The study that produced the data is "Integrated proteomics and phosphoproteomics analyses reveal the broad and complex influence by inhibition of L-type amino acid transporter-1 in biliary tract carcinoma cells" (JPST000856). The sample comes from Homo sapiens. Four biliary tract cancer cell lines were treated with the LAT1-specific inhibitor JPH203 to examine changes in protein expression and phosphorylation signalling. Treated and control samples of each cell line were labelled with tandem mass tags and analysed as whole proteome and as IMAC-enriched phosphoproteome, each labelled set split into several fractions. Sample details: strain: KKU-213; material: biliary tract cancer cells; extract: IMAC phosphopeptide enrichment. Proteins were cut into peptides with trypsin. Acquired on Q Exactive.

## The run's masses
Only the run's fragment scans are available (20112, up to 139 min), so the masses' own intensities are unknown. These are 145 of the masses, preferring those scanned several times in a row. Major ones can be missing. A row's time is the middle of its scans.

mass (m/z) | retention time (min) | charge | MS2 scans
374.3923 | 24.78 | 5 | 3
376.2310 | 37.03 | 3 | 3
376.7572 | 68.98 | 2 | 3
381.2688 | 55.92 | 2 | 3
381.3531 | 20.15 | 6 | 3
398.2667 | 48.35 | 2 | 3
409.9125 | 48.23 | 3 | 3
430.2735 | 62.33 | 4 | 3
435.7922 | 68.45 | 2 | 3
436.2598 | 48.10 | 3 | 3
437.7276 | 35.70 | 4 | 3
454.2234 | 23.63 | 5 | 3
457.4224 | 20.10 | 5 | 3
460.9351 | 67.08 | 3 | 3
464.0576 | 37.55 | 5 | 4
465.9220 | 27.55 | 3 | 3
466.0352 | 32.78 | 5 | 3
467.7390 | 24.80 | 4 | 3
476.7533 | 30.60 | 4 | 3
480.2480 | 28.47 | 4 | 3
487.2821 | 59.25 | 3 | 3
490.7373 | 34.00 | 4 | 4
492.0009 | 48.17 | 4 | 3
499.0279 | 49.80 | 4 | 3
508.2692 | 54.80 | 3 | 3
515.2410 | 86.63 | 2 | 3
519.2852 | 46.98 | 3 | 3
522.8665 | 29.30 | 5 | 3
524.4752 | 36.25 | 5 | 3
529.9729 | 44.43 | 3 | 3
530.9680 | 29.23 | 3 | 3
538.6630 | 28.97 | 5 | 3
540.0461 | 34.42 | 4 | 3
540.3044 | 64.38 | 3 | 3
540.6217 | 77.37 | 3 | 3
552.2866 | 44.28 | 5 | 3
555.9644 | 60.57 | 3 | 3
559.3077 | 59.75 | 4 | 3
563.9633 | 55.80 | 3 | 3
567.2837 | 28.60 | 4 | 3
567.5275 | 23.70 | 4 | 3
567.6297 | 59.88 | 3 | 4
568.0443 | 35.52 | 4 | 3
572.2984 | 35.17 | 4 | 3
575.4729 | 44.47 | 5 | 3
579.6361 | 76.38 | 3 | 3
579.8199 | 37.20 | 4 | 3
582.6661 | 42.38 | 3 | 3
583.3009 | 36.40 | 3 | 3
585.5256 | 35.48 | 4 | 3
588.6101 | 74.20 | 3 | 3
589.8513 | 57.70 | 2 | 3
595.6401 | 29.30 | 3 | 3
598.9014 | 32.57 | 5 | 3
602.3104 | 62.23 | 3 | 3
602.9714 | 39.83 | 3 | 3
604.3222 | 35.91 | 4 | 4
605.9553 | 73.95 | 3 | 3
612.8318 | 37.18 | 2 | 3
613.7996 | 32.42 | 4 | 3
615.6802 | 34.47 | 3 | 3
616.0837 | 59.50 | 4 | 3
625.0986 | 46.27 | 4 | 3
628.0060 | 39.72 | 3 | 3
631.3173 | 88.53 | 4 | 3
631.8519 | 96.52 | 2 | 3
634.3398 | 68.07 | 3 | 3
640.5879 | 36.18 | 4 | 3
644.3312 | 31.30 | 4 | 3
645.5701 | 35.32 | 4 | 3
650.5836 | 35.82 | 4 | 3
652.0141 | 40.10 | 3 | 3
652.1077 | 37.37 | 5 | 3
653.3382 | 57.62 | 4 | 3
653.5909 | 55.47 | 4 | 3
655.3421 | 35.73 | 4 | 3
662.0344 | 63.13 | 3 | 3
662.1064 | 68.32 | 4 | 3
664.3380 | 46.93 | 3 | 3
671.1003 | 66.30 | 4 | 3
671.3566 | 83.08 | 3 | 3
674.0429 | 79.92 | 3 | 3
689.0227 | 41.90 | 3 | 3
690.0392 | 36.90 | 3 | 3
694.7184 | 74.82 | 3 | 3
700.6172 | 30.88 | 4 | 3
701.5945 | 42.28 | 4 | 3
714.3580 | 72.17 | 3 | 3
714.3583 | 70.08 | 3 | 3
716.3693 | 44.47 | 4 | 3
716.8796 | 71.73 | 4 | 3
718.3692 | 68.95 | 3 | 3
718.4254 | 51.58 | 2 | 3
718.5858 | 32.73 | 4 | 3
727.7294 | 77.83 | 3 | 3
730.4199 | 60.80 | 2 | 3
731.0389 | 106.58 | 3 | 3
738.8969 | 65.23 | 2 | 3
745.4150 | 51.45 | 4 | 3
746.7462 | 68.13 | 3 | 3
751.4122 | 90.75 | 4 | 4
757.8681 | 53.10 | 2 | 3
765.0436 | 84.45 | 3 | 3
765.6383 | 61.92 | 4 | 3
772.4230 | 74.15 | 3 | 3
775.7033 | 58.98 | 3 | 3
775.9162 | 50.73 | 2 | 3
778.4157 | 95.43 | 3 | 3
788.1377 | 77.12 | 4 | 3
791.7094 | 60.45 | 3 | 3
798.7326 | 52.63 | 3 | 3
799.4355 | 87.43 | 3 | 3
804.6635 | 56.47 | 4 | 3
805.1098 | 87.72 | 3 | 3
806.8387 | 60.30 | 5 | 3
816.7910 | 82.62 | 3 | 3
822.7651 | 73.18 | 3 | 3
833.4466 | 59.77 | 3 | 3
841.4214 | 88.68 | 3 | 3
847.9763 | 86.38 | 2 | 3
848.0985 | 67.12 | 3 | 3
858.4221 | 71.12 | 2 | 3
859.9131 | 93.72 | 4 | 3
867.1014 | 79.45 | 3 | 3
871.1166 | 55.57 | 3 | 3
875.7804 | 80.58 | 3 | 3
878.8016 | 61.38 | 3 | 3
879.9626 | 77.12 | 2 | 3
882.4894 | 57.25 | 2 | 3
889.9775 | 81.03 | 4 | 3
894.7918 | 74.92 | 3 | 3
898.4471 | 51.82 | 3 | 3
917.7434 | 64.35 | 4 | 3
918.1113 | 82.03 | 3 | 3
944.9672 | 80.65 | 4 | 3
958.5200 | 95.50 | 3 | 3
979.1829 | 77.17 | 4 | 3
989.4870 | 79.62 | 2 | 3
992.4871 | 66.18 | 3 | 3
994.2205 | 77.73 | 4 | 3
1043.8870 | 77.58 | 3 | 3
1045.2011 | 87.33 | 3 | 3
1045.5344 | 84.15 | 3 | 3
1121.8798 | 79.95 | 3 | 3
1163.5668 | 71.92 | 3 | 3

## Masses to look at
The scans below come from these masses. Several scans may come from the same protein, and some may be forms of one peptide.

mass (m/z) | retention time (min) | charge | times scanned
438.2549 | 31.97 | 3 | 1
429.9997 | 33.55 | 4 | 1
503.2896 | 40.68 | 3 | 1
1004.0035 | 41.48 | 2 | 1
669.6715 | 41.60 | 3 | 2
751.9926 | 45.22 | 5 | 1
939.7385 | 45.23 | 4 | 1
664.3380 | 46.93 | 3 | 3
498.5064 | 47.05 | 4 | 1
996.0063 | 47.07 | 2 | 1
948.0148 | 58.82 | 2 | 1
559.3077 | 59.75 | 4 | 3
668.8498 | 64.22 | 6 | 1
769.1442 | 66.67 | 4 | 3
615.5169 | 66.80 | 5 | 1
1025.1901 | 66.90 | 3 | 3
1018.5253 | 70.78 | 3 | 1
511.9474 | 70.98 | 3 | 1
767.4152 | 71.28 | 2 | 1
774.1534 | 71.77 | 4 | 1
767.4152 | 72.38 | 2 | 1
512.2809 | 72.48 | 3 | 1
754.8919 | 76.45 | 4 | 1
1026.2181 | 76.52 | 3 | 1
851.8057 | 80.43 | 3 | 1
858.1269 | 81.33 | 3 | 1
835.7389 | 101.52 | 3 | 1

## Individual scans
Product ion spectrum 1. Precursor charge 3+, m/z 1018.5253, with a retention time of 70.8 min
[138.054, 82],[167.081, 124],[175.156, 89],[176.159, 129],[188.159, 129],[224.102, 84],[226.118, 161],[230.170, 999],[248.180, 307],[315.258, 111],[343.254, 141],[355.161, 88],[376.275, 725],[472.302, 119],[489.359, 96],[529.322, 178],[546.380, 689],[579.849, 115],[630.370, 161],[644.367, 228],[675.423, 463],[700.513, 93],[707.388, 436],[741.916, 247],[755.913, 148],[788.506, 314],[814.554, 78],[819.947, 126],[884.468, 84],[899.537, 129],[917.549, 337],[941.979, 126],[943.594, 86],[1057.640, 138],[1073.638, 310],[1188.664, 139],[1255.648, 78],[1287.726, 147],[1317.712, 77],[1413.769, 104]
Fragment matches: 376.28 [y(1) +K[TMT6plex]] | 489.36 [y(2) +L] | 546.38 [y(3) +G] | 675.42 [y(4) +E] | 788.51 [y(5) +L] | 917.55 [y(6) +E] | 1073.64 [y(8) +GV] | 1188.66 [y(9) +D] | 1317.71 [y(10) +E] | 343.25 [b(1) +[TMT6plex]-I] | 700.51 [b(2) +K[TMT6plex]] | 814.55 [b(3) +N] | 943.59 [b(4) +E] | 472.30 [b(4)++] | 1057.64 [b(5) +N] | 529.32 [b(5)++] | 579.85 [b(6)++ +T] | 1287.73 [b(7) +E] | 644.37 [b(7)++] | 899.54 [y(6)-H2O] | 1413.77 [b(9)-H3PO4] | 707.39 [b(9)-H3PO4++] | 755.91 [b(10)-H3PO4++] | 819.95 [b(11)-H3PO4++] | 884.47 [b(12)-H3PO4++] | 941.98 [b(13)-H3PO4++] | 315.26 [a(1)] | 226.12 [internal-PQ] | 355.16 [internal-PQE] | 230.17 [intact tag]
Candidates, best first:
1) [TMT6plex]-IK[TMT6plex]NENTEGS[Phospho]PQEDGVELEGLK[TMT6plex] (0.99)

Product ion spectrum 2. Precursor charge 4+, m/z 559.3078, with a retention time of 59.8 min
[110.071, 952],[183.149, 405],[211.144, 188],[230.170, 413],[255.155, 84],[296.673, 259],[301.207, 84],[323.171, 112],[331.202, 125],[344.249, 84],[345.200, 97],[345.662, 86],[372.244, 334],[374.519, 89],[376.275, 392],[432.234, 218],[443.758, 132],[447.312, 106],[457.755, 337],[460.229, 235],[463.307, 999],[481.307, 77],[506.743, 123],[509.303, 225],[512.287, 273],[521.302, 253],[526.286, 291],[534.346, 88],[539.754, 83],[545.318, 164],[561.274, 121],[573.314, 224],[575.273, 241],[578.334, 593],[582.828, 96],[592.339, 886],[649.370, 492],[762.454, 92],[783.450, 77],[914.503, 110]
Fragment matches: -
Candidates, best first: not identified

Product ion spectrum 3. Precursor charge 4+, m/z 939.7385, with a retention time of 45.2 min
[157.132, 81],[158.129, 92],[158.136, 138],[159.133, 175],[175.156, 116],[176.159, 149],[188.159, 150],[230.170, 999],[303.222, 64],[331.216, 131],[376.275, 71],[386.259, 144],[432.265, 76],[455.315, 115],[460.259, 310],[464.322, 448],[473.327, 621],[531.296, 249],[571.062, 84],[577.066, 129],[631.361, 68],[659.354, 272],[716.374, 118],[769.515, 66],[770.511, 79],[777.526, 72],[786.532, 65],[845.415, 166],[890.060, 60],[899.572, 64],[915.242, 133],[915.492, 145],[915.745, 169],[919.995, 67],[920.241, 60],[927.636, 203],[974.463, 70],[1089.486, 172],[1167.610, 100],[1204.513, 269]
Fragment matches: 376.28 [y(1) +K[TMT6plex]] | 473.33 [y(2) +P] | 927.64 [y(4) +PK[TMT6plex]] | 464.32 [y(4)++] | 331.22 [b(1) +[TMT6plex]-T] | 460.26 [b(2) +E] | 531.30 [b(3) +A] | 659.35 [b(4) +Q] | 716.37 [b(5) +G] | 845.42 [b(6) +E] | 974.46 [b(7) +E] | 1089.49 [b(8) +D] | 1204.51 [b(9) +D] | 455.32 [y(2)-H2O] | 303.22 [a(1)] | 432.27 [a(2)] | 631.36 [a(4)] | 915.24 [p-H3PO4++++] | 230.17 [intact tag] | 915.49 [p-H3PO4++++ 13C] | 915.75 [p-H3PO4++++ 13C2]
Candidates, best first:
1) [TMT6plex]-TEAQGEEDDAEGQDQDK[TMT6plex]K[TMT6plex]S[Phospho]PK[TMT6plex]PK[TMT6plex] (0.99)

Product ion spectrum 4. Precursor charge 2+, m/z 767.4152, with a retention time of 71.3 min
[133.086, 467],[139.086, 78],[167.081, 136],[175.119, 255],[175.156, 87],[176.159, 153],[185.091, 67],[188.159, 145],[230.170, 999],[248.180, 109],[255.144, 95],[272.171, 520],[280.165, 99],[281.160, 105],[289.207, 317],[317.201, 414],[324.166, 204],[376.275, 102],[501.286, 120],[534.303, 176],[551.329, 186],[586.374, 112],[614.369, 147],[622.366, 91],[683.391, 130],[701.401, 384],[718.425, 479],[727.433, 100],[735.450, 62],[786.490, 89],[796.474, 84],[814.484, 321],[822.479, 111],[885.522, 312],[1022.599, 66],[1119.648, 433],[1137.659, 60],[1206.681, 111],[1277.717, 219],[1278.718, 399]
Fragment matches: 175.12 [y(1) +R] | 272.17 [y(2) +P] | 317.20 [b(1) +[TMT6plex]-S] | 501.29 [b(3) +PS] | 614.37 [b(4) +L] | 701.40 [b(5) +S] | 814.48 [b(6) +L] | 885.52 [b(7) +A] | 255.14 [y(2)-NH3] | 551.33 [y(5)-H3PO4] | 622.37 [y(6)-H3PO4] | 735.45 [y(7)-H3PO4] | 822.48 [y(8)-H3PO4] | 1022.60 [y(10)-H3PO4] | 1119.65 [y(11)-H3PO4] | 683.39 [b(5)-H2O] | 796.47 [b(6)-H2O] | 289.21 [a(1)] | 586.37 [a(4)] | 786.49 [a(6)] | 718.43 [p-H3PO4++] | 167.08 [internal-PS-H2O] | 185.09 [internal-PS] | 230.17 [intact tag]
Candidates, best first:
1) [TMT6plex]-SPSLSLAPLS[Phospho]PR (0.99)

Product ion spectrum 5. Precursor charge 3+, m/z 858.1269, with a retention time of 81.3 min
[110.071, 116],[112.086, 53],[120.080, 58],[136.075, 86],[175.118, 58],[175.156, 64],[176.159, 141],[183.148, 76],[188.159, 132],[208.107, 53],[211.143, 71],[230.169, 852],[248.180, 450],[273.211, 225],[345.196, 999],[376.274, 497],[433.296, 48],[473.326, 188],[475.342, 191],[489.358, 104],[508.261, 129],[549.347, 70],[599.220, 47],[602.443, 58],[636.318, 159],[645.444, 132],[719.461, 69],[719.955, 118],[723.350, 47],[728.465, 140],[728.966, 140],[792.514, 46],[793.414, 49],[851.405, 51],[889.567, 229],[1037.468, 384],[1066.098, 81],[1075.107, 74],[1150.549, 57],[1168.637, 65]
Fragment matches: 376.27 [y(1) +K[TMT6plex]] | 475.34 [y(2) +V] | 645.44 [y(4) +GI] | 792.51 [y(5) +F] | 889.57 [y(6) +P] | 728.47 [y(11)++] | 345.20 [b(1) +[TMT6plex]-N[Deamidated]] | 719.46 [y(11)-H2O++] | 719.96 [y(11)-NH3++] | 112.09 [imm(R-NH3)] | 120.08 [imm(F)] | 136.08 [imm(Y)] | 230.17 [intact tag] | 728.97 [y(11)++ 13C]
Candidates, best first:
1) [TMT6plex]-N[Deamidated]Y[Phospho]QSQADIPIRSPFGIVK[TMT6plex] (0.75)
2) [TMT6plex]-NY[Phospho]QSQADIPIRSPFGIVK[TMT6plex] via the M+1 peak (0.10)

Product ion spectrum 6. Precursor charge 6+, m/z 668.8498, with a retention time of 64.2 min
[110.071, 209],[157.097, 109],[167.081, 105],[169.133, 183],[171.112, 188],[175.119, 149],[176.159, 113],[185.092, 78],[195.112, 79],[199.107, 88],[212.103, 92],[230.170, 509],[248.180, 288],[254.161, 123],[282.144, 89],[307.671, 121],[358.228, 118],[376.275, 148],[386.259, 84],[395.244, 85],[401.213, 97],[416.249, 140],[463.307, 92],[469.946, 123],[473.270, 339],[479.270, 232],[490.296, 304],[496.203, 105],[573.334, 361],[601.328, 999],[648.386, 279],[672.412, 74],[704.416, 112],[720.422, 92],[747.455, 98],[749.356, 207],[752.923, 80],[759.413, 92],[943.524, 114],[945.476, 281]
Fragment matches: 175.12 [y(1) +R] | 401.21 [y(3) +PE] | 307.67 [y(5)++ +GR] | 704.42 [y(10)++] | 469.95 [y(10)+++] | 416.25 [b(1) +[TMT6plex]-W] | 473.27 [b(2) +G] | 601.33 [b(3) +Q] | 943.52 [y(15)-H3PO4++] | 573.33 [a(3)] | 282.14 [internal-PPS] | 496.20 [internal-PPDAD] | 648.39 [internal-PTPVPR] | 230.17 [intact tag]
Candidates, best first:
1) [TMT6plex]-WGQPPSPTPVPRPPDADPNTPS[Phospho]PK[TMT6plex]PLEGRPER (0.55)
2) [TMT6plex]-WGQPPSPTPVPRPPDADPNT[Phospho]PSPK[TMT6plex]PLEGRPER (0.15)
3) [TMT6plex]-WGQPPS[Phospho]PTPVPRPPDADPNTPSPK[TMT6plex]PLEGRPER (0.15)

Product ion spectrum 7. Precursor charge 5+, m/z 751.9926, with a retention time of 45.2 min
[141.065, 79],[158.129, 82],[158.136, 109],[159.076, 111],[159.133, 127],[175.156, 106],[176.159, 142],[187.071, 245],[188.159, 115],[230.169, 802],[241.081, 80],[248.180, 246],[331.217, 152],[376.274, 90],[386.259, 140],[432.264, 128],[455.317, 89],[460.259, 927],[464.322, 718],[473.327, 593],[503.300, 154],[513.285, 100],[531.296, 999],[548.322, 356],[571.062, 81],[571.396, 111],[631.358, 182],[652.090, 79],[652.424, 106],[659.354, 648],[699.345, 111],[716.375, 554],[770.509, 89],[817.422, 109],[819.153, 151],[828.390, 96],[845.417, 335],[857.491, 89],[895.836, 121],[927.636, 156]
Same neutral mass as scan 3, in a different charge state and at about the same time. The peaks in common include that scan's b(3), b(4), b(5), b(6), y(1), y(2), y(4) and y(4)++.
Fragment matches: 376.27 [y(1) +K[TMT6plex]] | 473.33 [y(2) +P] | 927.64 [y(4) +PK[TMT6plex]] | 464.32 [y(4)++] | 331.22 [b(1) +[TMT6plex]-T] | 460.26 [b(2) +E] | 531.30 [b(3) +A] | 659.35 [b(4) +Q] | 716.38 [b(5) +G] | 845.42 [b(6) +E] | 455.32 [y(2)-H2O] | 513.29 [b(3)-H2O] | 699.35 [b(5)-NH3] | 828.39 [b(6)-NH3] | 432.26 [a(2)] | 503.30 [a(3)] | 631.36 [a(4)] | 817.42 [a(6)] | 159.08 [internal-GE-CO] | 187.07 [internal-GE] | 230.17 [intact tag]
Candidates, best first:
1) [TMT6plex]-TEAQGEEDDAEGQDQDK[TMT6plex]K[TMT6plex]S[Phospho]PK[TMT6plex]PK[TMT6plex] (0.90)

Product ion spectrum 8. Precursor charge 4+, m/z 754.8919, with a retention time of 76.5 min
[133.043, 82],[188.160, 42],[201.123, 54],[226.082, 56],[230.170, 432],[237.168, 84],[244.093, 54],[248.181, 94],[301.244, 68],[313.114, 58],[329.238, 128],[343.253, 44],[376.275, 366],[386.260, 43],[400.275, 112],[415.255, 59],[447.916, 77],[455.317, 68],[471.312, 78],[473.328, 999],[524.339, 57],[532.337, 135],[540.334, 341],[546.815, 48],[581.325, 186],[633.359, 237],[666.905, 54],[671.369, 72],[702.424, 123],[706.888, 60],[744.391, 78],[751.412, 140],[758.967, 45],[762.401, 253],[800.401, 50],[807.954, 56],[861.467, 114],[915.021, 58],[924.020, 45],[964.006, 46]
Fragment matches: 376.28 [y(1) +K[TMT6plex]] | 473.33 [y(2) +P] | 237.17 [y(2)++] | 633.36 [y(3) +C[Carbamidomethyl]] | 762.40 [y(4) +E] | 861.47 [y(5) +V] | 329.24 [b(1) +[TMT6plex]-V] | 400.28 [b(2) +A] | 471.31 [b(3) +A] | 546.82 [b(6)++ +S[Phospho]PK[TMT6plex]] | 800.40 [b(11)++] | 455.32 [y(2)-H2O] | 744.39 [y(4)-H2O] | 540.33 [b(4)-H3PO4] | 581.33 [b(7)-H3PO4++] | 751.41 [b(11)-H3PO4++] | 807.95 [b(12)-H3PO4++] | 301.24 [a(1)] | 201.12 [internal-SL] | 226.08 [internal-NE-H2O] | 244.09 [internal-NE] | 133.04 [imm(C(cam))] | 230.17 [intact tag]
Candidates, best first:
1) [TMT6plex]-VAAS[Phospho]PK[TMT6plex]S[Phospho]PTAALNESLVEC[Carbamidomethyl]PK[TMT6plex] (0.98)

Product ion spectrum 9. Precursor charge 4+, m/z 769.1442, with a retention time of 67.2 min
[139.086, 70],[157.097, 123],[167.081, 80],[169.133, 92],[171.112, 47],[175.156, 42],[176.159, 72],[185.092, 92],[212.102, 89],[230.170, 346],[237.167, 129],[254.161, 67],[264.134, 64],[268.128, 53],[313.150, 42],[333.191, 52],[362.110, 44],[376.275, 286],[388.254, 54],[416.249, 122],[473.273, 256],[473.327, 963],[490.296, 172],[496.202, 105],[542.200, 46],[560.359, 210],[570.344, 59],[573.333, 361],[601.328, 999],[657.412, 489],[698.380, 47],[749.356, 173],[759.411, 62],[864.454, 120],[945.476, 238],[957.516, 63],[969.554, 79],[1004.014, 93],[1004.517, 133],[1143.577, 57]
Fragment matches: 376.28 [y(1) +K[TMT6plex]] | 473.33 [y(2) +P] | 237.17 [y(2)++] | 560.36 [y(3) +S] | 657.41 [y(4) +P] | 969.55 [y(7) +PNT] | 957.52 [y(16)++] | 416.25 [b(1) +[TMT6plex]-W] | 473.27 [b(2) +G] | 601.33 [b(3) +Q] | 698.38 [b(4) +P] | 864.45 [b(6)-H3PO4] | 1004.01 [b(17)-H3PO4++] | 388.25 [a(1)] | 573.33 [a(3)] | 157.10 [internal-PS-CO] | 167.08 [internal-PS-H2O] | 185.09 [internal-PS] | 212.10 [internal-PN] | 254.16 [internal-PR] | 313.15 [internal-PNT] | 362.11 [internal-PPS[Phospho]] | 496.20 [internal-PPDAD] | 230.17 [intact tag] | 1004.52 [b(17)-H3PO4++ 13C]
Candidates, best first:
1) [TMT6plex]-WGQPPS[Phospho]PTPVPRPPDADPNTPSPK[TMT6plex] (0.65)
2) [TMT6plex]-WGQPPSPT[Phospho]PVPRPPDADPNTPSPK[TMT6plex] (0.25)

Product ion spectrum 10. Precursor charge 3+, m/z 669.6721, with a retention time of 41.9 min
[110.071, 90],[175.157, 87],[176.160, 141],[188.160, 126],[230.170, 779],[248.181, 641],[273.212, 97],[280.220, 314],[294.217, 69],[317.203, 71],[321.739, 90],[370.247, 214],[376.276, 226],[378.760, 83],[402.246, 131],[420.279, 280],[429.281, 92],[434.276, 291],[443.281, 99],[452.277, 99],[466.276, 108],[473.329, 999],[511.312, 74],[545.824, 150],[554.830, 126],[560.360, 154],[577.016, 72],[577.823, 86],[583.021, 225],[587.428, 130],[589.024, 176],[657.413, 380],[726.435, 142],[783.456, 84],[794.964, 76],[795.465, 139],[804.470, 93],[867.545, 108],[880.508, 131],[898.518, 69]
Fragment matches: 376.28 [y(1) +K[TMT6plex]] | 473.33 [y(2) +P] | 560.36 [y(3) +S] | 657.41 [y(4) +P] | 587.43 [b(1) +[TMT6plex]-K[TMT6plex]] | 294.22 [b(1)++] | 726.44 [y(5)-H3PO4] | 783.46 [y(6)-H3PO4] | 880.51 [y(7)-H3PO4] | 402.25 [b(3)-H3PO4++] | 466.28 [b(4)-H3PO4++] | 230.17 [intact tag]
Candidates, best first:
1) [TMT6plex]-K[TMT6plex]M[Oxidation]S[Phospho]QPGS[Phospho]PSPK[TMT6plex] (0.99)

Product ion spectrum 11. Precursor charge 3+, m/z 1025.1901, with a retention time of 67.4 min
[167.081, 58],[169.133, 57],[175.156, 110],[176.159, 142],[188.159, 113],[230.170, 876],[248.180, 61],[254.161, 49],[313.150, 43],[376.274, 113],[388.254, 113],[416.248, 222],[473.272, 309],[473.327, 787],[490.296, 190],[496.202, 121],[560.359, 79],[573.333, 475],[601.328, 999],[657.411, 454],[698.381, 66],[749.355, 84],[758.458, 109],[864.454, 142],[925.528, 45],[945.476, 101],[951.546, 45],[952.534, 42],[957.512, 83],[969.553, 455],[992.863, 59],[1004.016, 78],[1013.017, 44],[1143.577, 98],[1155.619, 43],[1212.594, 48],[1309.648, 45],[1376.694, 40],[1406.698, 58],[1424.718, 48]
Fragment matches: 376.27 [y(1) +K[TMT6plex]] | 473.33 [y(2) +P] | 560.36 [y(3) +S] | 657.41 [y(4) +P] | 758.46 [y(5) +T] | 969.55 [y(7) +PN] | 1155.62 [y(9) +AD] | 957.51 [y(16)++] | 416.25 [b(1) +[TMT6plex]-W] | 473.27 [b(2) +G] | 601.33 [b(3) +Q] | 698.38 [b(4) +P] | 951.55 [y(7)-H2O] | 952.53 [y(7)-NH3] | 864.45 [b(6)-H3PO4] | 1004.02 [b(17)-H3PO4++] | 388.25 [a(1)] | 573.33 [a(3)] | 254.16 [internal-PR] | 313.15 [internal-PNT] | 496.20 [internal-PPDAD] | 230.17 [intact tag]
Candidates, best first:
1) [TMT6plex]-WGQPPS[Phospho]PTPVPRPPDADPNTPSPK[TMT6plex] (0.75)
2) [TMT6plex]-WGQPPSPT[Phospho]PVPRPPDADPNTPSPK[TMT6plex] (0.20)

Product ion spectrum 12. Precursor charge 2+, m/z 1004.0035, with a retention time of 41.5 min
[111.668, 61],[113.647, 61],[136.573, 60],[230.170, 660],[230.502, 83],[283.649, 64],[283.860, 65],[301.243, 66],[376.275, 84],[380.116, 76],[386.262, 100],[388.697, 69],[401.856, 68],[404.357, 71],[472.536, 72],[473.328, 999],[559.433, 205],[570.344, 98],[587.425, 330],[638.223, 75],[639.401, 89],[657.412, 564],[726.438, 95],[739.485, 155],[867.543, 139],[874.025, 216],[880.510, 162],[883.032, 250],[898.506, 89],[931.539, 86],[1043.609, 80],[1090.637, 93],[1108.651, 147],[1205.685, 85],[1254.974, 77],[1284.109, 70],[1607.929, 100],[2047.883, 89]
The same neutral mass as scan 10, at another charge and at about the same time. Shared peaks include scan 10's b(1), y(1), y(2) and y(4).
Fragment matches: 376.28 [y(1) +K[TMT6plex]] | 473.33 [y(2) +P] | 657.41 [y(4) +PS] | 587.43 [b(1) +[TMT6plex]-K[TMT6plex]] | 639.40 [y(4)-H2O] | 726.44 [y(5)-H3PO4] | 880.51 [y(7)-H3PO4] | 931.54 [b(4)-H3PO4] | 559.43 [a(1)] | 230.17 [intact tag]
Candidates, best first:
1) [TMT6plex]-K[TMT6plex]M[Oxidation]S[Phospho]QPGS[Phospho]PSPK[TMT6plex] (0.98)

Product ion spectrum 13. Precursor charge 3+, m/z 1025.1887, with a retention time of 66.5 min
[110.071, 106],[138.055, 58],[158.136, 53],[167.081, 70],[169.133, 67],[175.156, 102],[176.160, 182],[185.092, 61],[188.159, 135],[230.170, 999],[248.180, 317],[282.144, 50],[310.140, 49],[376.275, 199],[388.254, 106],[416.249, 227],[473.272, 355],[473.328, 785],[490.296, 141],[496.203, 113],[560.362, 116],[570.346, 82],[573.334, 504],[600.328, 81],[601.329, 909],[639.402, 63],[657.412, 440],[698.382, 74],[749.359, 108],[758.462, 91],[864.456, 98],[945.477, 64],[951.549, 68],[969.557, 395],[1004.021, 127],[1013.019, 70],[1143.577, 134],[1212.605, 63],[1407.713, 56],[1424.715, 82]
Fragment matches: 376.28 [y(1) +K[TMT6plex]] | 473.33 [y(2) +P] | 560.36 [y(3) +S] | 657.41 [y(4) +P] | 758.46 [y(5) +T] | 969.56 [y(7) +PN] | 416.25 [b(1) +[TMT6plex]-W] | 473.27 [b(2) +G] | 601.33 [b(3) +Q] | 698.38 [b(4) +P] | 639.40 [y(4)-H2O] | 951.55 [y(7)-H2O] | 864.46 [b(6)-H3PO4] | 1004.02 [b(17)-H3PO4++] | 388.25 [a(1)] | 573.33 [a(3)] | 167.08 [internal-PS-H2O] | 185.09 [internal-PS] | 282.14 [internal-PSP] | 310.14 [internal-PPD] | 496.20 [internal-PPDAD] | 230.17 [intact tag]
Candidates, best first:
1) [TMT6plex]-WGQPPS[Phospho]PTPVPRPPDADPNTPSPK[TMT6plex] (0.70)
2) [TMT6plex]-WGQPPSPT[Phospho]PVPRPPDADPNTPSPK[TMT6plex] (0.20)

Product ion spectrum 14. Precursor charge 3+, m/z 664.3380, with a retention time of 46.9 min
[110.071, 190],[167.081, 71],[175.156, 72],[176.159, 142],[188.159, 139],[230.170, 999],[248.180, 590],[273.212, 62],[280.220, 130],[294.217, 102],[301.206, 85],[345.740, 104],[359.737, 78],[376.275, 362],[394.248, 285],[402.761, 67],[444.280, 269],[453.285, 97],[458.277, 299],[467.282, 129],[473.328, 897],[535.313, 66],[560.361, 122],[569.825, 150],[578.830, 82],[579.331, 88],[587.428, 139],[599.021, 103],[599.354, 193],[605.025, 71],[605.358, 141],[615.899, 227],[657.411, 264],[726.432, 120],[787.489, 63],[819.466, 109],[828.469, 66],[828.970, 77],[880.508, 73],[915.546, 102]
Compared with scan 12, this peptide measures about 16.00 Da lighter. The peaks in common include scan 12's b(1), y(1), y(2) and y(4).
Fragment matches: 376.28 [y(1) +K[TMT6plex]] | 473.33 [y(2) +P] | 560.36 [y(3) +S] | 657.41 [y(4) +P] | 587.43 [b(1) +[TMT6plex]-K[TMT6plex]] | 294.22 [b(1)++] | 359.74 [b(2)++ +M] | 726.43 [y(5)-H3PO4] | 880.51 [y(7)-H3PO4] | 787.49 [b(3)-H3PO4] | 394.25 [b(3)-H3PO4++] | 915.55 [b(4)-H3PO4] | 458.28 [b(4)-H3PO4++] | 535.31 [b(6)-H3PO4++] | 230.17 [intact tag]
Candidates, best first:
1) [TMT6plex]-K[TMT6plex]MS[Phospho]QPGS[Phospho]PSPK[TMT6plex] (0.98)

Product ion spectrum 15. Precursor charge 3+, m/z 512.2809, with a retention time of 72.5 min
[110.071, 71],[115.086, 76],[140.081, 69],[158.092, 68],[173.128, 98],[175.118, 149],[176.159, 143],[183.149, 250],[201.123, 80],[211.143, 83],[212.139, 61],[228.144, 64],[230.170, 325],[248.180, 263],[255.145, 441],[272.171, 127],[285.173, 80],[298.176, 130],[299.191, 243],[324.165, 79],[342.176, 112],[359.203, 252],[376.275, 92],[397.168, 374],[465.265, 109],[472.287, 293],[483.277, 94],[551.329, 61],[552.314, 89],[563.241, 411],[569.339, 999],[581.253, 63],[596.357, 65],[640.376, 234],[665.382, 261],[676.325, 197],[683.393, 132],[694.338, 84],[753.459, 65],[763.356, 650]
Fragment matches: 175.12 [y(1) +R] | 272.17 [y(2) +P] | 359.20 [y(3) +S] | 472.29 [y(4) +L] | 569.34 [y(5) +P] | 285.17 [y(5)++] | 640.38 [y(6) +A] | 753.46 [y(7) +L] | 397.17 [b(1) +[TMT6plex]-S[Phospho]] | 581.25 [b(3) +PS] | 694.34 [b(4) +L] | 158.09 [y(1)-NH3] | 255.15 [y(2)-NH3] | 342.18 [y(3)-NH3] | 551.33 [y(5)-H2O] | 552.31 [y(5)-NH3] | 483.28 [b(3)-H3PO4] | 563.24 [b(3)-H2O] | 596.36 [b(4)-H3PO4] | 676.33 [b(4)-H2O] | 683.39 [b(5)-H3PO4] | 763.36 [b(5)-H2O] | 173.13 [internal-SL-CO] | 183.15 [internal-PL-CO] | 201.12 [internal-SL] | 211.14 [internal-PL] | 298.18 [internal-PSL] | 230.17 [intact tag]
Candidates, best first:
1) [TMT6plex]-S[Phospho]PSLSLAPLSPR via the M+1 peak (0.99)

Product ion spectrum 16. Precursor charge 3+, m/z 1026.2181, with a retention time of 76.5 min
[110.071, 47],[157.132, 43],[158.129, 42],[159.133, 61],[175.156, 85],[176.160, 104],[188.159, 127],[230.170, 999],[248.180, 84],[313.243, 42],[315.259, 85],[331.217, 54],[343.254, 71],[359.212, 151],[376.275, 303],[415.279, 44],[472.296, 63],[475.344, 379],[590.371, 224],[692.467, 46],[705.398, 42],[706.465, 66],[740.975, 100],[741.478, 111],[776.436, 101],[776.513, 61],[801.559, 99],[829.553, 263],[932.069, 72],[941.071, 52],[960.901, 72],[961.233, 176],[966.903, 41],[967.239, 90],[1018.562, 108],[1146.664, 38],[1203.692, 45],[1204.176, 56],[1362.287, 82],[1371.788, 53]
Fragment matches: 376.28 [y(1) +K[TMT6plex]] | 475.34 [y(2) +V] | 590.37 [y(3) +D] | 705.40 [y(4) +D] | 776.44 [y(5) +A] | 1018.56 [y(7) +LE] | 359.21 [b(1) +[TMT6plex]-E] | 472.30 [b(2) +L] | 829.55 [b(3) +K[TMT6plex]] | 415.28 [b(3)++] | 706.47 [b(6)++ +PQK[TMT6plex]] | 740.98 [b(7)-H3PO4++] | 331.22 [a(1)] | 801.56 [a(3)] | 230.17 [intact tag] | 741.48 [b(7)-H3PO4++ 13C]
Candidates, best first:
1) [TMT6plex]-ELK[TMT6plex]PQK[TMT6plex]S[Phospho]VVS[Phospho]DLEADDVK[TMT6plex] (0.99)

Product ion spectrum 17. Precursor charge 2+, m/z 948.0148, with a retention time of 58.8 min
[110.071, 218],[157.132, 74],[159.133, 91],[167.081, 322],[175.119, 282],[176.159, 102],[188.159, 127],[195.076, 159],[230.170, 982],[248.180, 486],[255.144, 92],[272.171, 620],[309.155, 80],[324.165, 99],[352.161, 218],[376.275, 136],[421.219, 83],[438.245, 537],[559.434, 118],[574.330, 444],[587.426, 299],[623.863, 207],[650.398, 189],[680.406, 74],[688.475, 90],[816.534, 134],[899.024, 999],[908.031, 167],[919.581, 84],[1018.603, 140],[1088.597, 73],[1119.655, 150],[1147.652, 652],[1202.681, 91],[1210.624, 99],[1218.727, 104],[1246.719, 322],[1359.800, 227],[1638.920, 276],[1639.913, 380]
Fragment matches: 175.12 [y(1) +R] | 272.17 [y(2) +P] | 587.43 [b(1) +[TMT6plex]-K[TMT6plex]] | 688.48 [b(2) +T] | 816.53 [b(3) +Q] | 1018.60 [b(5) +MA] | 1147.65 [b(6) +E] | 574.33 [b(6)++] | 1246.72 [b(7) +V] | 623.86 [b(7)++] | 1359.80 [b(8) +L] | 680.41 [b(8)++] | 255.14 [y(2)-NH3] | 438.25 [y(4)-H3PO4] | 650.40 [y(6)-H3PO4] | 1210.62 [y(11)-H3PO4] | 559.43 [a(1)] | 1119.66 [a(6)] | 1218.73 [a(7)] | 899.02 [p-H3PO4++] | 230.17 [intact tag]
Candidates, best first:
1) [TMT6plex]-K[TMT6plex]TQMAEVLPS[Phospho]PR (0.99)

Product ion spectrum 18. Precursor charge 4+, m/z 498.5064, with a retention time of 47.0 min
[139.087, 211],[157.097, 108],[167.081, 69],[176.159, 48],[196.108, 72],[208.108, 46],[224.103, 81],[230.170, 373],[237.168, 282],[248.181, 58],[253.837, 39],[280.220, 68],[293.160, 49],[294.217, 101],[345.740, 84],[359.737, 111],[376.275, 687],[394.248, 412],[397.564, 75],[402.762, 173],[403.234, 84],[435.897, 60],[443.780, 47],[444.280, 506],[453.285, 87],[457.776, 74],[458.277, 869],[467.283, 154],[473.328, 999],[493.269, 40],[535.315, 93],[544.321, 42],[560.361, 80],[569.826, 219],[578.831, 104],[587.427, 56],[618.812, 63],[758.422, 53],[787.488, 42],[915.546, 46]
Same neutral mass as scan 14, in a different charge state and at about the same time. Shared peaks include that scan's b(1), b(1)++, b(2)++, y(1), y(2) and y(3).
Fragment matches: 376.28 [y(1) +K[TMT6plex]] | 473.33 [y(2) +P] | 237.17 [y(2)++] | 560.36 [y(3) +S] | 587.43 [b(1) +[TMT6plex]-K[TMT6plex]] | 294.22 [b(1)++] | 359.74 [b(2)++ +M] | 787.49 [b(3)-H3PO4] | 394.25 [b(3)-H3PO4++] | 915.55 [b(4)-H3PO4] | 458.28 [b(4)-H3PO4++] | 535.32 [b(6)-H3PO4++] | 618.81 [b(7)-H3PO4++] | 230.17 [intact tag]
Candidates, best first:
1) [TMT6plex]-K[TMT6plex]MS[Phospho]QPGS[Phospho]PSPK[TMT6plex] (0.85)
2) [TMT6plex]-K[TMT6plex]MS[Phospho]QPGSPS[Phospho]PK[TMT6plex] (0.15)

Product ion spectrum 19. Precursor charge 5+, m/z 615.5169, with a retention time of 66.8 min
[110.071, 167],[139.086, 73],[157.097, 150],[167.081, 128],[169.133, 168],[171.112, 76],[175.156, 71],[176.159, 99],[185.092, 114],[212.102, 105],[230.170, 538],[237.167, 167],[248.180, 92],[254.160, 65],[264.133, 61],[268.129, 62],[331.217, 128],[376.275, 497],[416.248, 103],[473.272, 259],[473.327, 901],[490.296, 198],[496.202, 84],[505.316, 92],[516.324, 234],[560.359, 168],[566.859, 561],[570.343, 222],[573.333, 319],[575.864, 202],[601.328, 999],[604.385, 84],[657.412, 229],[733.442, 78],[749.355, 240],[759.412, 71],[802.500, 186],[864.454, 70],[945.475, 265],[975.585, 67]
Fragment matches: 376.28 [y(1) +K[TMT6plex]] | 473.33 [y(2) +P] | 237.17 [y(2)++] | 560.36 [y(3) +S] | 657.41 [y(4) +P] | 416.25 [b(1) +[TMT6plex]-W] | 473.27 [b(2) +G] | 601.33 [b(3) +Q] | 864.45 [b(6)-H3PO4] | 573.33 [a(3)] | 157.10 [internal-PS-CO] | 167.08 [internal-PS-H2O] | 185.09 [internal-PS] | 212.10 [internal-PN] | 254.16 [internal-PR] | 496.20 [internal-PPDAD] | 230.17 [intact tag]
Candidates, best first:
1) [TMT6plex]-WGQPPS[Phospho]PTPVPRPPDADPNTPSPK[TMT6plex] (0.55)
2) [TMT6plex]-WGQPPSPT[Phospho]PVPRPPDADPNTPSPK[TMT6plex] (0.20)
3) [TMT6plex]-WGQPPSPTPVPRPPDADPNT[Phospho]PSPK[TMT6plex] (0.10)

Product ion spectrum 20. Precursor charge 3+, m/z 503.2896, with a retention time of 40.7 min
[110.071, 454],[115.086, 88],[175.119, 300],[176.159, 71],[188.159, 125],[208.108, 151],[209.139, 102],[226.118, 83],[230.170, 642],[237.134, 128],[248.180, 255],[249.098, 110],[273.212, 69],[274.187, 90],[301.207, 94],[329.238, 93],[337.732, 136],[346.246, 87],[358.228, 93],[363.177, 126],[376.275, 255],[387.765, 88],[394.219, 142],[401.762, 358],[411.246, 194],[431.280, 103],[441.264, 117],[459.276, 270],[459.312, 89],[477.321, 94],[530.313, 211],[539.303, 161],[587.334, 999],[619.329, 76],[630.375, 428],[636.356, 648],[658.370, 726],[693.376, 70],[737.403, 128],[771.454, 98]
Fragment matches: 175.12 [y(1) +R] | 274.19 [y(2) +V] | 411.25 [y(3) +H] | 539.30 [y(4) +Q] | 636.36 [y(5) +P] | 737.40 [y(6) +T] | 301.21 [b(1) +[TMT6plex]-A] | 358.23 [b(2) +G] | 459.28 [b(3) +T] | 530.31 [b(4) +A] | 587.33 [b(5) +G] | 658.37 [b(6) +A] | 771.45 [b(7) +L] | 394.22 [y(3)-NH3] | 619.33 [y(5)-NH3] | 441.26 [b(3)-H2O] | 273.21 [a(1)] | 431.28 [a(3)] | 630.38 [a(6)] | 209.14 [internal-HV-CO] | 226.12 [internal-PQ] | 237.13 [internal-HV] | 363.18 [internal-PQH] | 110.07 [imm(H)] | 230.17 [intact tag]
Candidates, best first:
1) [TMT6plex]-AGTAGALTPQHVR (0.99)

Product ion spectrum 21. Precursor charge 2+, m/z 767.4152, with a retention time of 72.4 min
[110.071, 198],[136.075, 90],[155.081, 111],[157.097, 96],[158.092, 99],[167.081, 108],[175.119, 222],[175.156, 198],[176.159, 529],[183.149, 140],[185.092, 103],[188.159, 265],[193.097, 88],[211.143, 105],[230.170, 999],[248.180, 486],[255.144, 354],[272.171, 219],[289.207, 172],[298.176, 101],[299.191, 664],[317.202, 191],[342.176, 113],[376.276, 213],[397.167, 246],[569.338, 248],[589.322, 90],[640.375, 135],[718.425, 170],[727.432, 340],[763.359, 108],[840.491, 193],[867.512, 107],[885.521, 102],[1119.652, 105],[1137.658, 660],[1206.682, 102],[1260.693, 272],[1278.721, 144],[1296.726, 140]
Fragment matches: 175.12 [y(1) +R] | 272.17 [y(2) +P] | 569.34 [y(5) +PLS] | 640.38 [y(6) +A] | 840.49 [y(8) +SL] | 1137.66 [y(11) +PSL] | 397.17 [b(1) +[TMT6plex]-S[Phospho]] | 158.09 [y(1)-NH3] | 255.14 [y(2)-NH3] | 342.18 [y(3)-NH3] | 1119.65 [y(11)-H2O] | 763.36 [b(5)-H2O] | 867.51 [b(7)-H3PO4] | 718.43 [p-H3PO4++] | 298.18 [internal-PSL] | 230.17 [intact tag]
Candidates, best first:
1) [TMT6plex]-S[Phospho]PSLSLAPLSPR (0.99)

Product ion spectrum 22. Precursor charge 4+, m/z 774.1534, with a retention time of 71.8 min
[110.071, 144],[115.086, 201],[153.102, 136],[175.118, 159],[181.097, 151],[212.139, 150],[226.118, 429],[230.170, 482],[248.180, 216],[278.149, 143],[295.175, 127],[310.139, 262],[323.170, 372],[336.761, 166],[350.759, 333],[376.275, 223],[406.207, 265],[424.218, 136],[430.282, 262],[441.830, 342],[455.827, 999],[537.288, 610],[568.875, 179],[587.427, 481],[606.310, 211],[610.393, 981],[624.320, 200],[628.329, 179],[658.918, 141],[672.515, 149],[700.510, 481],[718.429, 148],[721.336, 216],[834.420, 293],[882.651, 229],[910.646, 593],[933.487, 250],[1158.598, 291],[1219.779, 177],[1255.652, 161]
Fragment matches: 175.12 [y(1) +R] | 537.29 [y(4) +PHQ] | 587.43 [b(1) +[TMT6plex]-K[TMT6plex]] | 700.51 [b(2) +I] | 350.76 [b(2)++] | 910.65 [b(4) +PI] | 455.83 [b(4)++] | 568.88 [b(6)++ +PE] | 606.31 [y(5)-H3PO4] | 721.34 [y(6)-H3PO4] | 834.42 [y(7)-H3PO4] | 933.49 [y(8)-H3PO4] | 1158.60 [y(10)-H3PO4] | 1255.65 [y(11)-H3PO4] | 628.33 [y(11)-H3PO4++] | 1219.78 [b(7)-H3PO4] | 610.39 [b(7)-H3PO4++] | 658.92 [b(8)-H3PO4++] | 672.52 [a(2)] | 882.65 [a(4)] | 226.12 [internal-PQ] | 323.17 [internal-PPQ] | 424.22 [internal-PPQT] | 110.07 [imm(H)] | 230.17 [intact tag]
Candidates, best first:
1) [TMT6plex]-K[TMT6plex]IPIPET[Phospho]PPQTPPQVLDS[Phospho]PHQR (0.99)

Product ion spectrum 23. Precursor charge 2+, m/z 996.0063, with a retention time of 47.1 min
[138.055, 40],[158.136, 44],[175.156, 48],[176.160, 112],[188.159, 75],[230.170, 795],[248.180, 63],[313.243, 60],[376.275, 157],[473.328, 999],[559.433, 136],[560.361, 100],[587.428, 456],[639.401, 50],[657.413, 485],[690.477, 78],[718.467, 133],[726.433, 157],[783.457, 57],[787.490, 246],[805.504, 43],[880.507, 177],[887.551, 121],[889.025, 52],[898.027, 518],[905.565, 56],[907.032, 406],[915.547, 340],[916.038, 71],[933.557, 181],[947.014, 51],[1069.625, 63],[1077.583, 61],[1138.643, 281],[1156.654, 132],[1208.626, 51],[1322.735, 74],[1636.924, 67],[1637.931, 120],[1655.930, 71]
The same neutral mass as scan 18, at another charge and at about the same time. The peaks in common include scan 18's b(1), y(1), y(2) and y(3).
Fragment matches: 376.28 [y(1) +K[TMT6plex]] | 473.33 [y(2) +P] | 560.36 [y(3) +S] | 657.41 [y(4) +P] | 587.43 [b(1) +[TMT6plex]-K[TMT6plex]] | 718.47 [b(2) +M] | 639.40 [y(4)-H2O] | 726.43 [y(5)-H3PO4] | 783.46 [y(6)-H3PO4] | 880.51 [y(7)-H3PO4] | 787.49 [b(3)-H3PO4] | 915.55 [b(4)-H3PO4] | 1069.63 [b(6)-H3PO4] | 559.43 [a(1)] | 690.48 [a(2)] | 947.01 [p-H3PO4++] | 230.17 [intact tag]
Candidates, best first:
1) [TMT6plex]-K[TMT6plex]MS[Phospho]QPGS[Phospho]PSPK[TMT6plex] (0.95)

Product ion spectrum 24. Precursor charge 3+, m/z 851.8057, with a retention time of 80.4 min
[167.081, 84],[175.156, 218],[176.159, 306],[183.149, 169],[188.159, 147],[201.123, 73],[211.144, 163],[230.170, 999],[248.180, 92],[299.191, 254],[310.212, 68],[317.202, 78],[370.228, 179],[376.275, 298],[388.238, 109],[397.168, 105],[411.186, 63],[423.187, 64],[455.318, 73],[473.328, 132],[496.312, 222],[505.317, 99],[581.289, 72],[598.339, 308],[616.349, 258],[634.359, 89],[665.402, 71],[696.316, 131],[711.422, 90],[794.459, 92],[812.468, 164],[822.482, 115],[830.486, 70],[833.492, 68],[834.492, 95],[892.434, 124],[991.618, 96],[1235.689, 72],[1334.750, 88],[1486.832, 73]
Fragment matches: 376.28 [y(1) +K[TMT6plex]] | 505.32 [y(2) +E] | 634.36 [y(3) +E] | 991.62 [y(4) +K[TMT6plex]] | 496.31 [y(4)++] | 1235.69 [y(6) +ED] | 1334.75 [y(7) +V] | 822.48 [y(10)++ +PIV] | 397.17 [b(1) +[TMT6plex]-S[Phospho]] | 581.29 [b(3) +AI] | 696.32 [b(4) +D] | 616.35 [y(3)-H2O] | 370.23 [b(2)-H3PO4] | 598.34 [b(4)-H3PO4] | 711.42 [b(5)-H3PO4] | 812.47 [b(6)-H3PO4] | 892.43 [b(6)-H2O] | 183.15 [internal-PI-CO] | 211.14 [internal-PI] | 310.21 [internal-PIV] | 230.17 [intact tag]
Candidates, best first:
1) [TMT6plex]-S[Phospho]AIDLTPIVVEDK[TMT6plex]EEK[TMT6plex] (0.99)

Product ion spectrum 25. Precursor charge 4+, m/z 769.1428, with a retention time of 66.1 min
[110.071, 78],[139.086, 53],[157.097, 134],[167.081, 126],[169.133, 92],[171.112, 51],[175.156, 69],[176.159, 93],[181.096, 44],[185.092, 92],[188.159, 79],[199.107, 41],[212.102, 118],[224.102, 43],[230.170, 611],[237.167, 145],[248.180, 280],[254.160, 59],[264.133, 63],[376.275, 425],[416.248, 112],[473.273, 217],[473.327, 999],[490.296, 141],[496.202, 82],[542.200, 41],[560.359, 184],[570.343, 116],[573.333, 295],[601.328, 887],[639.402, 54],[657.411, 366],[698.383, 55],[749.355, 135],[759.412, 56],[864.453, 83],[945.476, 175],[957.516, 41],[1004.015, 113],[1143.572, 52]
Fragment matches: 376.28 [y(1) +K[TMT6plex]] | 473.33 [y(2) +P] | 237.17 [y(2)++] | 560.36 [y(3) +S] | 657.41 [y(4) +P] | 957.52 [y(16)++] | 416.25 [b(1) +[TMT6plex]-W] | 473.27 [b(2) +G] | 601.33 [b(3) +Q] | 698.38 [b(4) +P] | 639.40 [y(4)-H2O] | 864.45 [b(6)-H3PO4] | 1004.02 [b(17)-H3PO4++] | 573.33 [a(3)] | 157.10 [internal-PS-CO] | 167.08 [internal-PS-H2O] | 171.11 [internal-PT-CO] | 181.10 [internal-PT-H2O] | 185.09 [internal-PS] | 199.11 [internal-PT] | 212.10 [internal-PN] | 254.16 [internal-PR] | 496.20 [internal-PPDAD] | 230.17 [intact tag]
Candidates, best first:
1) [TMT6plex]-WGQPPS[Phospho]PTPVPRPPDADPNTPSPK[TMT6plex] (0.65)
2) [TMT6plex]-WGQPPSPT[Phospho]PVPRPPDADPNTPSPK[TMT6plex] (0.20)

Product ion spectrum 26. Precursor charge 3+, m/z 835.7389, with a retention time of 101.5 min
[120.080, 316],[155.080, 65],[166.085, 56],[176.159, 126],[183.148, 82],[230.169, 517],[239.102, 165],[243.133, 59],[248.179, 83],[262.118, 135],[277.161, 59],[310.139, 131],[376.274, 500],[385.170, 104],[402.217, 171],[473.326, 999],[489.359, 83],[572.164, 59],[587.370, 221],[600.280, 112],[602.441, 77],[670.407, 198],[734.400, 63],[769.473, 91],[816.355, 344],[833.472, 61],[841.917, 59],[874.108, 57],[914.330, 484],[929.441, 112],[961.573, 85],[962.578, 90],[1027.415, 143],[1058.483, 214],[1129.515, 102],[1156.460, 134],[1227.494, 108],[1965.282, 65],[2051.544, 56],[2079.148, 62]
Fragment matches: 376.27 [y(1) +K[TMT6plex]] | 473.33 [y(2) +P] | 587.37 [y(3) +N] | 734.40 [y(4) +M[Oxidation]] | 833.47 [y(5) +V] | 402.22 [b(2) +[TMT6plex]-GD] | 914.33 [b(6)] | 1027.42 [b(7) +L] | 1156.46 [b(8) +E] | 1227.49 [b(9) +A] | 670.41 [y(4)-CH4SO] | 769.47 [y(5)-CH4SO] | 600.28 [b(4)-H3PO4] | 816.36 [b(6)-H3PO4] | 929.44 [b(7)-H3PO4] | 1058.48 [b(8)-H3PO4] | 1129.52 [b(9)-H3PO4] | 243.13 [internal-LE] | 262.12 [internal-FN] | 120.08 [imm(F)] | 230.17 [intact tag]
Candidates, best first:
1) [TMT6plex]-GDS[Phospho]ETDLEALFNAVM[Oxidation]NPK[TMT6plex] (0.60)
2) [TMT6plex]-GDSET[Phospho]DLEALFNAVM[Oxidation]NPK[TMT6plex] (0.40)

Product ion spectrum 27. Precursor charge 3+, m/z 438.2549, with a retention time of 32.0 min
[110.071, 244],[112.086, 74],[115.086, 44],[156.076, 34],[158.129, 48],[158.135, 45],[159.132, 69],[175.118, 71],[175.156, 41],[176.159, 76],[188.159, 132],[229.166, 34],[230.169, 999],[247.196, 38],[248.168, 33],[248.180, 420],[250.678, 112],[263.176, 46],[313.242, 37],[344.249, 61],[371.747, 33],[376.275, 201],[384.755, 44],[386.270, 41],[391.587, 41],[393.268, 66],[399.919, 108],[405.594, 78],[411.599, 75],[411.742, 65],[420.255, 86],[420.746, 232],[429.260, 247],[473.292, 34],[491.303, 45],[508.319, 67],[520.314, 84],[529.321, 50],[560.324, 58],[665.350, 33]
Fragment matches: -
Candidates, best first: no reliable match

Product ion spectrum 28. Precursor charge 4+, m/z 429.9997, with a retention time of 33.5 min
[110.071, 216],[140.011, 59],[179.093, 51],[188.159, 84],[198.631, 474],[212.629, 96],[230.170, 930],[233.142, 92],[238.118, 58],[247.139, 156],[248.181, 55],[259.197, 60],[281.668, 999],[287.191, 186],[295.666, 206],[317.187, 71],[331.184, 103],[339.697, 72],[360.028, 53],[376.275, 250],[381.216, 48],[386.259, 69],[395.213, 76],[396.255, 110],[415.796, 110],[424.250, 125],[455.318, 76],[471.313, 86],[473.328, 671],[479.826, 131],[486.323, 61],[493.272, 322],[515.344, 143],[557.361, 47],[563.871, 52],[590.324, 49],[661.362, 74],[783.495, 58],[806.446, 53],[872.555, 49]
Fragment matches: 376.28 [y(1) +K[TMT6plex]] | 473.33 [y(2) +P] | 415.80 [y(3)++ +K[TMT6plex]] | 479.83 [y(4)++ +Q] | 515.34 [y(5)++ +A] | 563.87 [y(6)++ +P] | 287.19 [b(1) +[TMT6plex]-G] | 424.25 [b(2) +H] | 212.63 [b(2)++] | 455.32 [y(2)-H2O] | 471.31 [y(4)-NH3++] | 493.27 [b(3)-H3PO4] | 247.14 [b(3)-H3PO4++] | 590.32 [b(4)-H3PO4] | 295.67 [b(4)-H3PO4++] | 661.36 [b(5)-H3PO4] | 331.18 [b(5)-H3PO4++] | 395.21 [b(6)-H3PO4++] | 259.20 [a(1)] | 396.26 [a(2)] | 486.32 [internal-QK[TMT6plex]] | 557.36 [internal-AQK[TMT6plex]] | 110.07 [imm(H)] | 230.17 [intact tag]
Candidates, best first:
1) [TMT6plex]-GHS[Phospho]PAQK[TMT6plex]PK[TMT6plex] (0.99)

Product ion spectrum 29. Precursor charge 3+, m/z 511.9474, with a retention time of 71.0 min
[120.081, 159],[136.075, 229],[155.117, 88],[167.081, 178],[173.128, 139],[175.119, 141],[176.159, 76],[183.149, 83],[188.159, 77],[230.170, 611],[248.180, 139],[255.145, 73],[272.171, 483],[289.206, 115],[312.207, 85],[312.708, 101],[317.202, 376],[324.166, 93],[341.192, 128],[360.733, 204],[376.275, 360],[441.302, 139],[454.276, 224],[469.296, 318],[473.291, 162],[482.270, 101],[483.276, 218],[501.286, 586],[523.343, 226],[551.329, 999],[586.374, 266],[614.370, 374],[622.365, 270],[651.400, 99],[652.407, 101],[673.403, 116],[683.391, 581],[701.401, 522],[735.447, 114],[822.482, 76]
The same neutral mass as scan 4, in a different charge state and at about the same time. The peaks in common include that scan's b(1), b(3), b(4), b(5), y(1) and y(2).
Fragment matches: 175.12 [y(1) +R] | 272.17 [y(2) +P] | 317.20 [b(1) +[TMT6plex]-S] | 501.29 [b(3) +PS] | 614.37 [b(4) +L] | 701.40 [b(5) +S] | 255.15 [y(2)-NH3] | 341.19 [y(3)-H3PO4] | 454.28 [y(4)-H3PO4] | 551.33 [y(5)-H3PO4] | 622.37 [y(6)-H3PO4] | 735.45 [y(7)-H3PO4] | 822.48 [y(8)-H3PO4] | 483.28 [b(3)-H2O] | 683.39 [b(5)-H2O] | 289.21 [a(1)] | 473.29 [a(3)] | 586.37 [a(4)] | 673.40 [a(5)] | 230.17 [intact tag]
Candidates, best first:
1) [TMT6plex]-SPSLSLAPLS[Phospho]PR (0.99)

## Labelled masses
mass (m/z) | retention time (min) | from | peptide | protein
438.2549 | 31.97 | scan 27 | unknown | -
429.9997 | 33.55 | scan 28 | [TMT6plex]-GHS[Phospho]PAQK[TMT6plex]PK[TMT6plex] | ZNF638
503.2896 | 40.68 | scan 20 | [TMT6plex]-AGTAGALTPQHVR | YAP1
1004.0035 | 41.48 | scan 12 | [TMT6plex]-K[TMT6plex]M[Oxidation]S[Phospho]QPGS[Phospho]PSPK[TMT6plex] | CHD4
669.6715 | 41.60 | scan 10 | [TMT6plex]-K[TMT6plex]M[Oxidation]S[Phospho]QPGS[Phospho]PSPK[TMT6plex] | CHD4
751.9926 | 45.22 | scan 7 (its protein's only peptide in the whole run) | [TMT6plex]-TEAQGEEDDAEGQDQDK[TMT6plex]K[TMT6plex]S[Phospho]PK[TMT6plex]PK[TMT6plex] | AP3D1 (or a close relative) (rests on one peptide)
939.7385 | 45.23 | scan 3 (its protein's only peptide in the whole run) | [TMT6plex]-TEAQGEEDDAEGQDQDK[TMT6plex]K[TMT6plex]S[Phospho]PK[TMT6plex]PK[TMT6plex] | AP3D1 (or a close relative) (rests on one peptide)
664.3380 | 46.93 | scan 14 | [TMT6plex]-K[TMT6plex]MS[Phospho]QPGS[Phospho]PSPK[TMT6plex] | CHD4
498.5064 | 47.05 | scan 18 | [TMT6plex]-K[TMT6plex]MS[Phospho]QPGS[Phospho]PSPK[TMT6plex] (site uncertain) | CHD4
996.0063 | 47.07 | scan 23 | [TMT6plex]-K[TMT6plex]MS[Phospho]QPGS[Phospho]PSPK[TMT6plex] | CHD4
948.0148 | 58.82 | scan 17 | [TMT6plex]-K[TMT6plex]TQMAEVLPS[Phospho]PR | TOP2A
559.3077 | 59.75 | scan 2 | unknown | -
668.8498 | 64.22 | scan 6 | [TMT6plex]-WGQPPSPTPVPRPPDADPNTPS[Phospho]PK[TMT6plex]PLEGRPER (site uncertain) | CHD4
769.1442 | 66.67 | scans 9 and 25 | [TMT6plex]-WGQPPS[Phospho]PTPVPRPPDADPNTPSPK[TMT6plex] (site uncertain) | CHD4
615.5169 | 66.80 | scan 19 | [TMT6plex]-WGQPPS[Phospho]PTPVPRPPDADPNTPSPK[TMT6plex] (site uncertain) | CHD4
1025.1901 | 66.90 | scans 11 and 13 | [TMT6plex]-WGQPPS[Phospho]PTPVPRPPDADPNTPSPK[TMT6plex] (site uncertain) | CHD4
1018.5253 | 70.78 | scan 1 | [TMT6plex]-IK[TMT6plex]NENTEGS[Phospho]PQEDGVELEGLK[TMT6plex] | TOP2A
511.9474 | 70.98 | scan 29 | [TMT6plex]-SPSLSLAPLS[Phospho]PR | CNKSR1
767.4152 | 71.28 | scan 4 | [TMT6plex]-SPSLSLAPLS[Phospho]PR | CNKSR1
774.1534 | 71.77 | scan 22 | [TMT6plex]-K[TMT6plex]IPIPET[Phospho]PPQTPPQVLDS[Phospho]PHQR | CNKSR1
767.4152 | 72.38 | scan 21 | [TMT6plex]-S[Phospho]PSLSLAPLSPR | CNKSR1
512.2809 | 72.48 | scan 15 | [TMT6plex]-S[Phospho]PSLSLAPLSPR via the M+1 peak | CNKSR1
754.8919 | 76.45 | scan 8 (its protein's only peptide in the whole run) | [TMT6plex]-VAAS[Phospho]PK[TMT6plex]S[Phospho]PTAALNESLVEC[Carbamidomethyl]PK[TMT6plex] | CEP55 (rests on one peptide)
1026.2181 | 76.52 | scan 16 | [TMT6plex]-ELK[TMT6plex]PQK[TMT6plex]S[Phospho]VVS[Phospho]DLEADDVK[TMT6plex] | TOP2A
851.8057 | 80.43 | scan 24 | [TMT6plex]-S[Phospho]AIDLTPIVVEDK[TMT6plex]EEK[TMT6plex] | CHD4
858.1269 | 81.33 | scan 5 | [TMT6plex]-N[Deamidated]Y[Phospho]QSQADIPIRSPFGIVK[TMT6plex] (uncertain) | ZNF638
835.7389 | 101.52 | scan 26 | [TMT6plex]-GDS[Phospho]ETDLEALFNAVM[Oxidation]NPK[TMT6plex] (site uncertain) | YAP1

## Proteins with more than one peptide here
- Scans 1, 16 and 17: 3 peptides of DNA topoisomerase 2-alpha (TOP2A, P11388). These scans cover residues 1204-1215, 1239-1259 and 1368-1385 of its 1531 residues.
- Scans 4, 15, 21, 22 and 29: 2 peptides of Connector enhancer of kinase suppressor of ras 1 (CNKSR1, Q969H4). These scans cover residues 283-316 of its 720 residues.
- Scans 5 and 28: 2 peptides of Zinc finger protein 638 (ZNF638, Q14966). These scans cover residues 372-389 and 603-611 of its 1978 residues.
- Scans 6, 9, 10, 11, 12, 13, 14, 18, 19, 23, 24 and 25: 4 peptides of Chromodomain-helicase-DNA-binding protein 4 (CHD4, Q14839). These scans cover residues 510-541, 1529-1539 and 1648-1663 of its 1912 residues.
- Scans 20 and 26: 2 peptides of Transcriptional coactivator YAP1 (YAP1, P46937). These scans cover residues 59-76 and 112-124 of its 504 residues.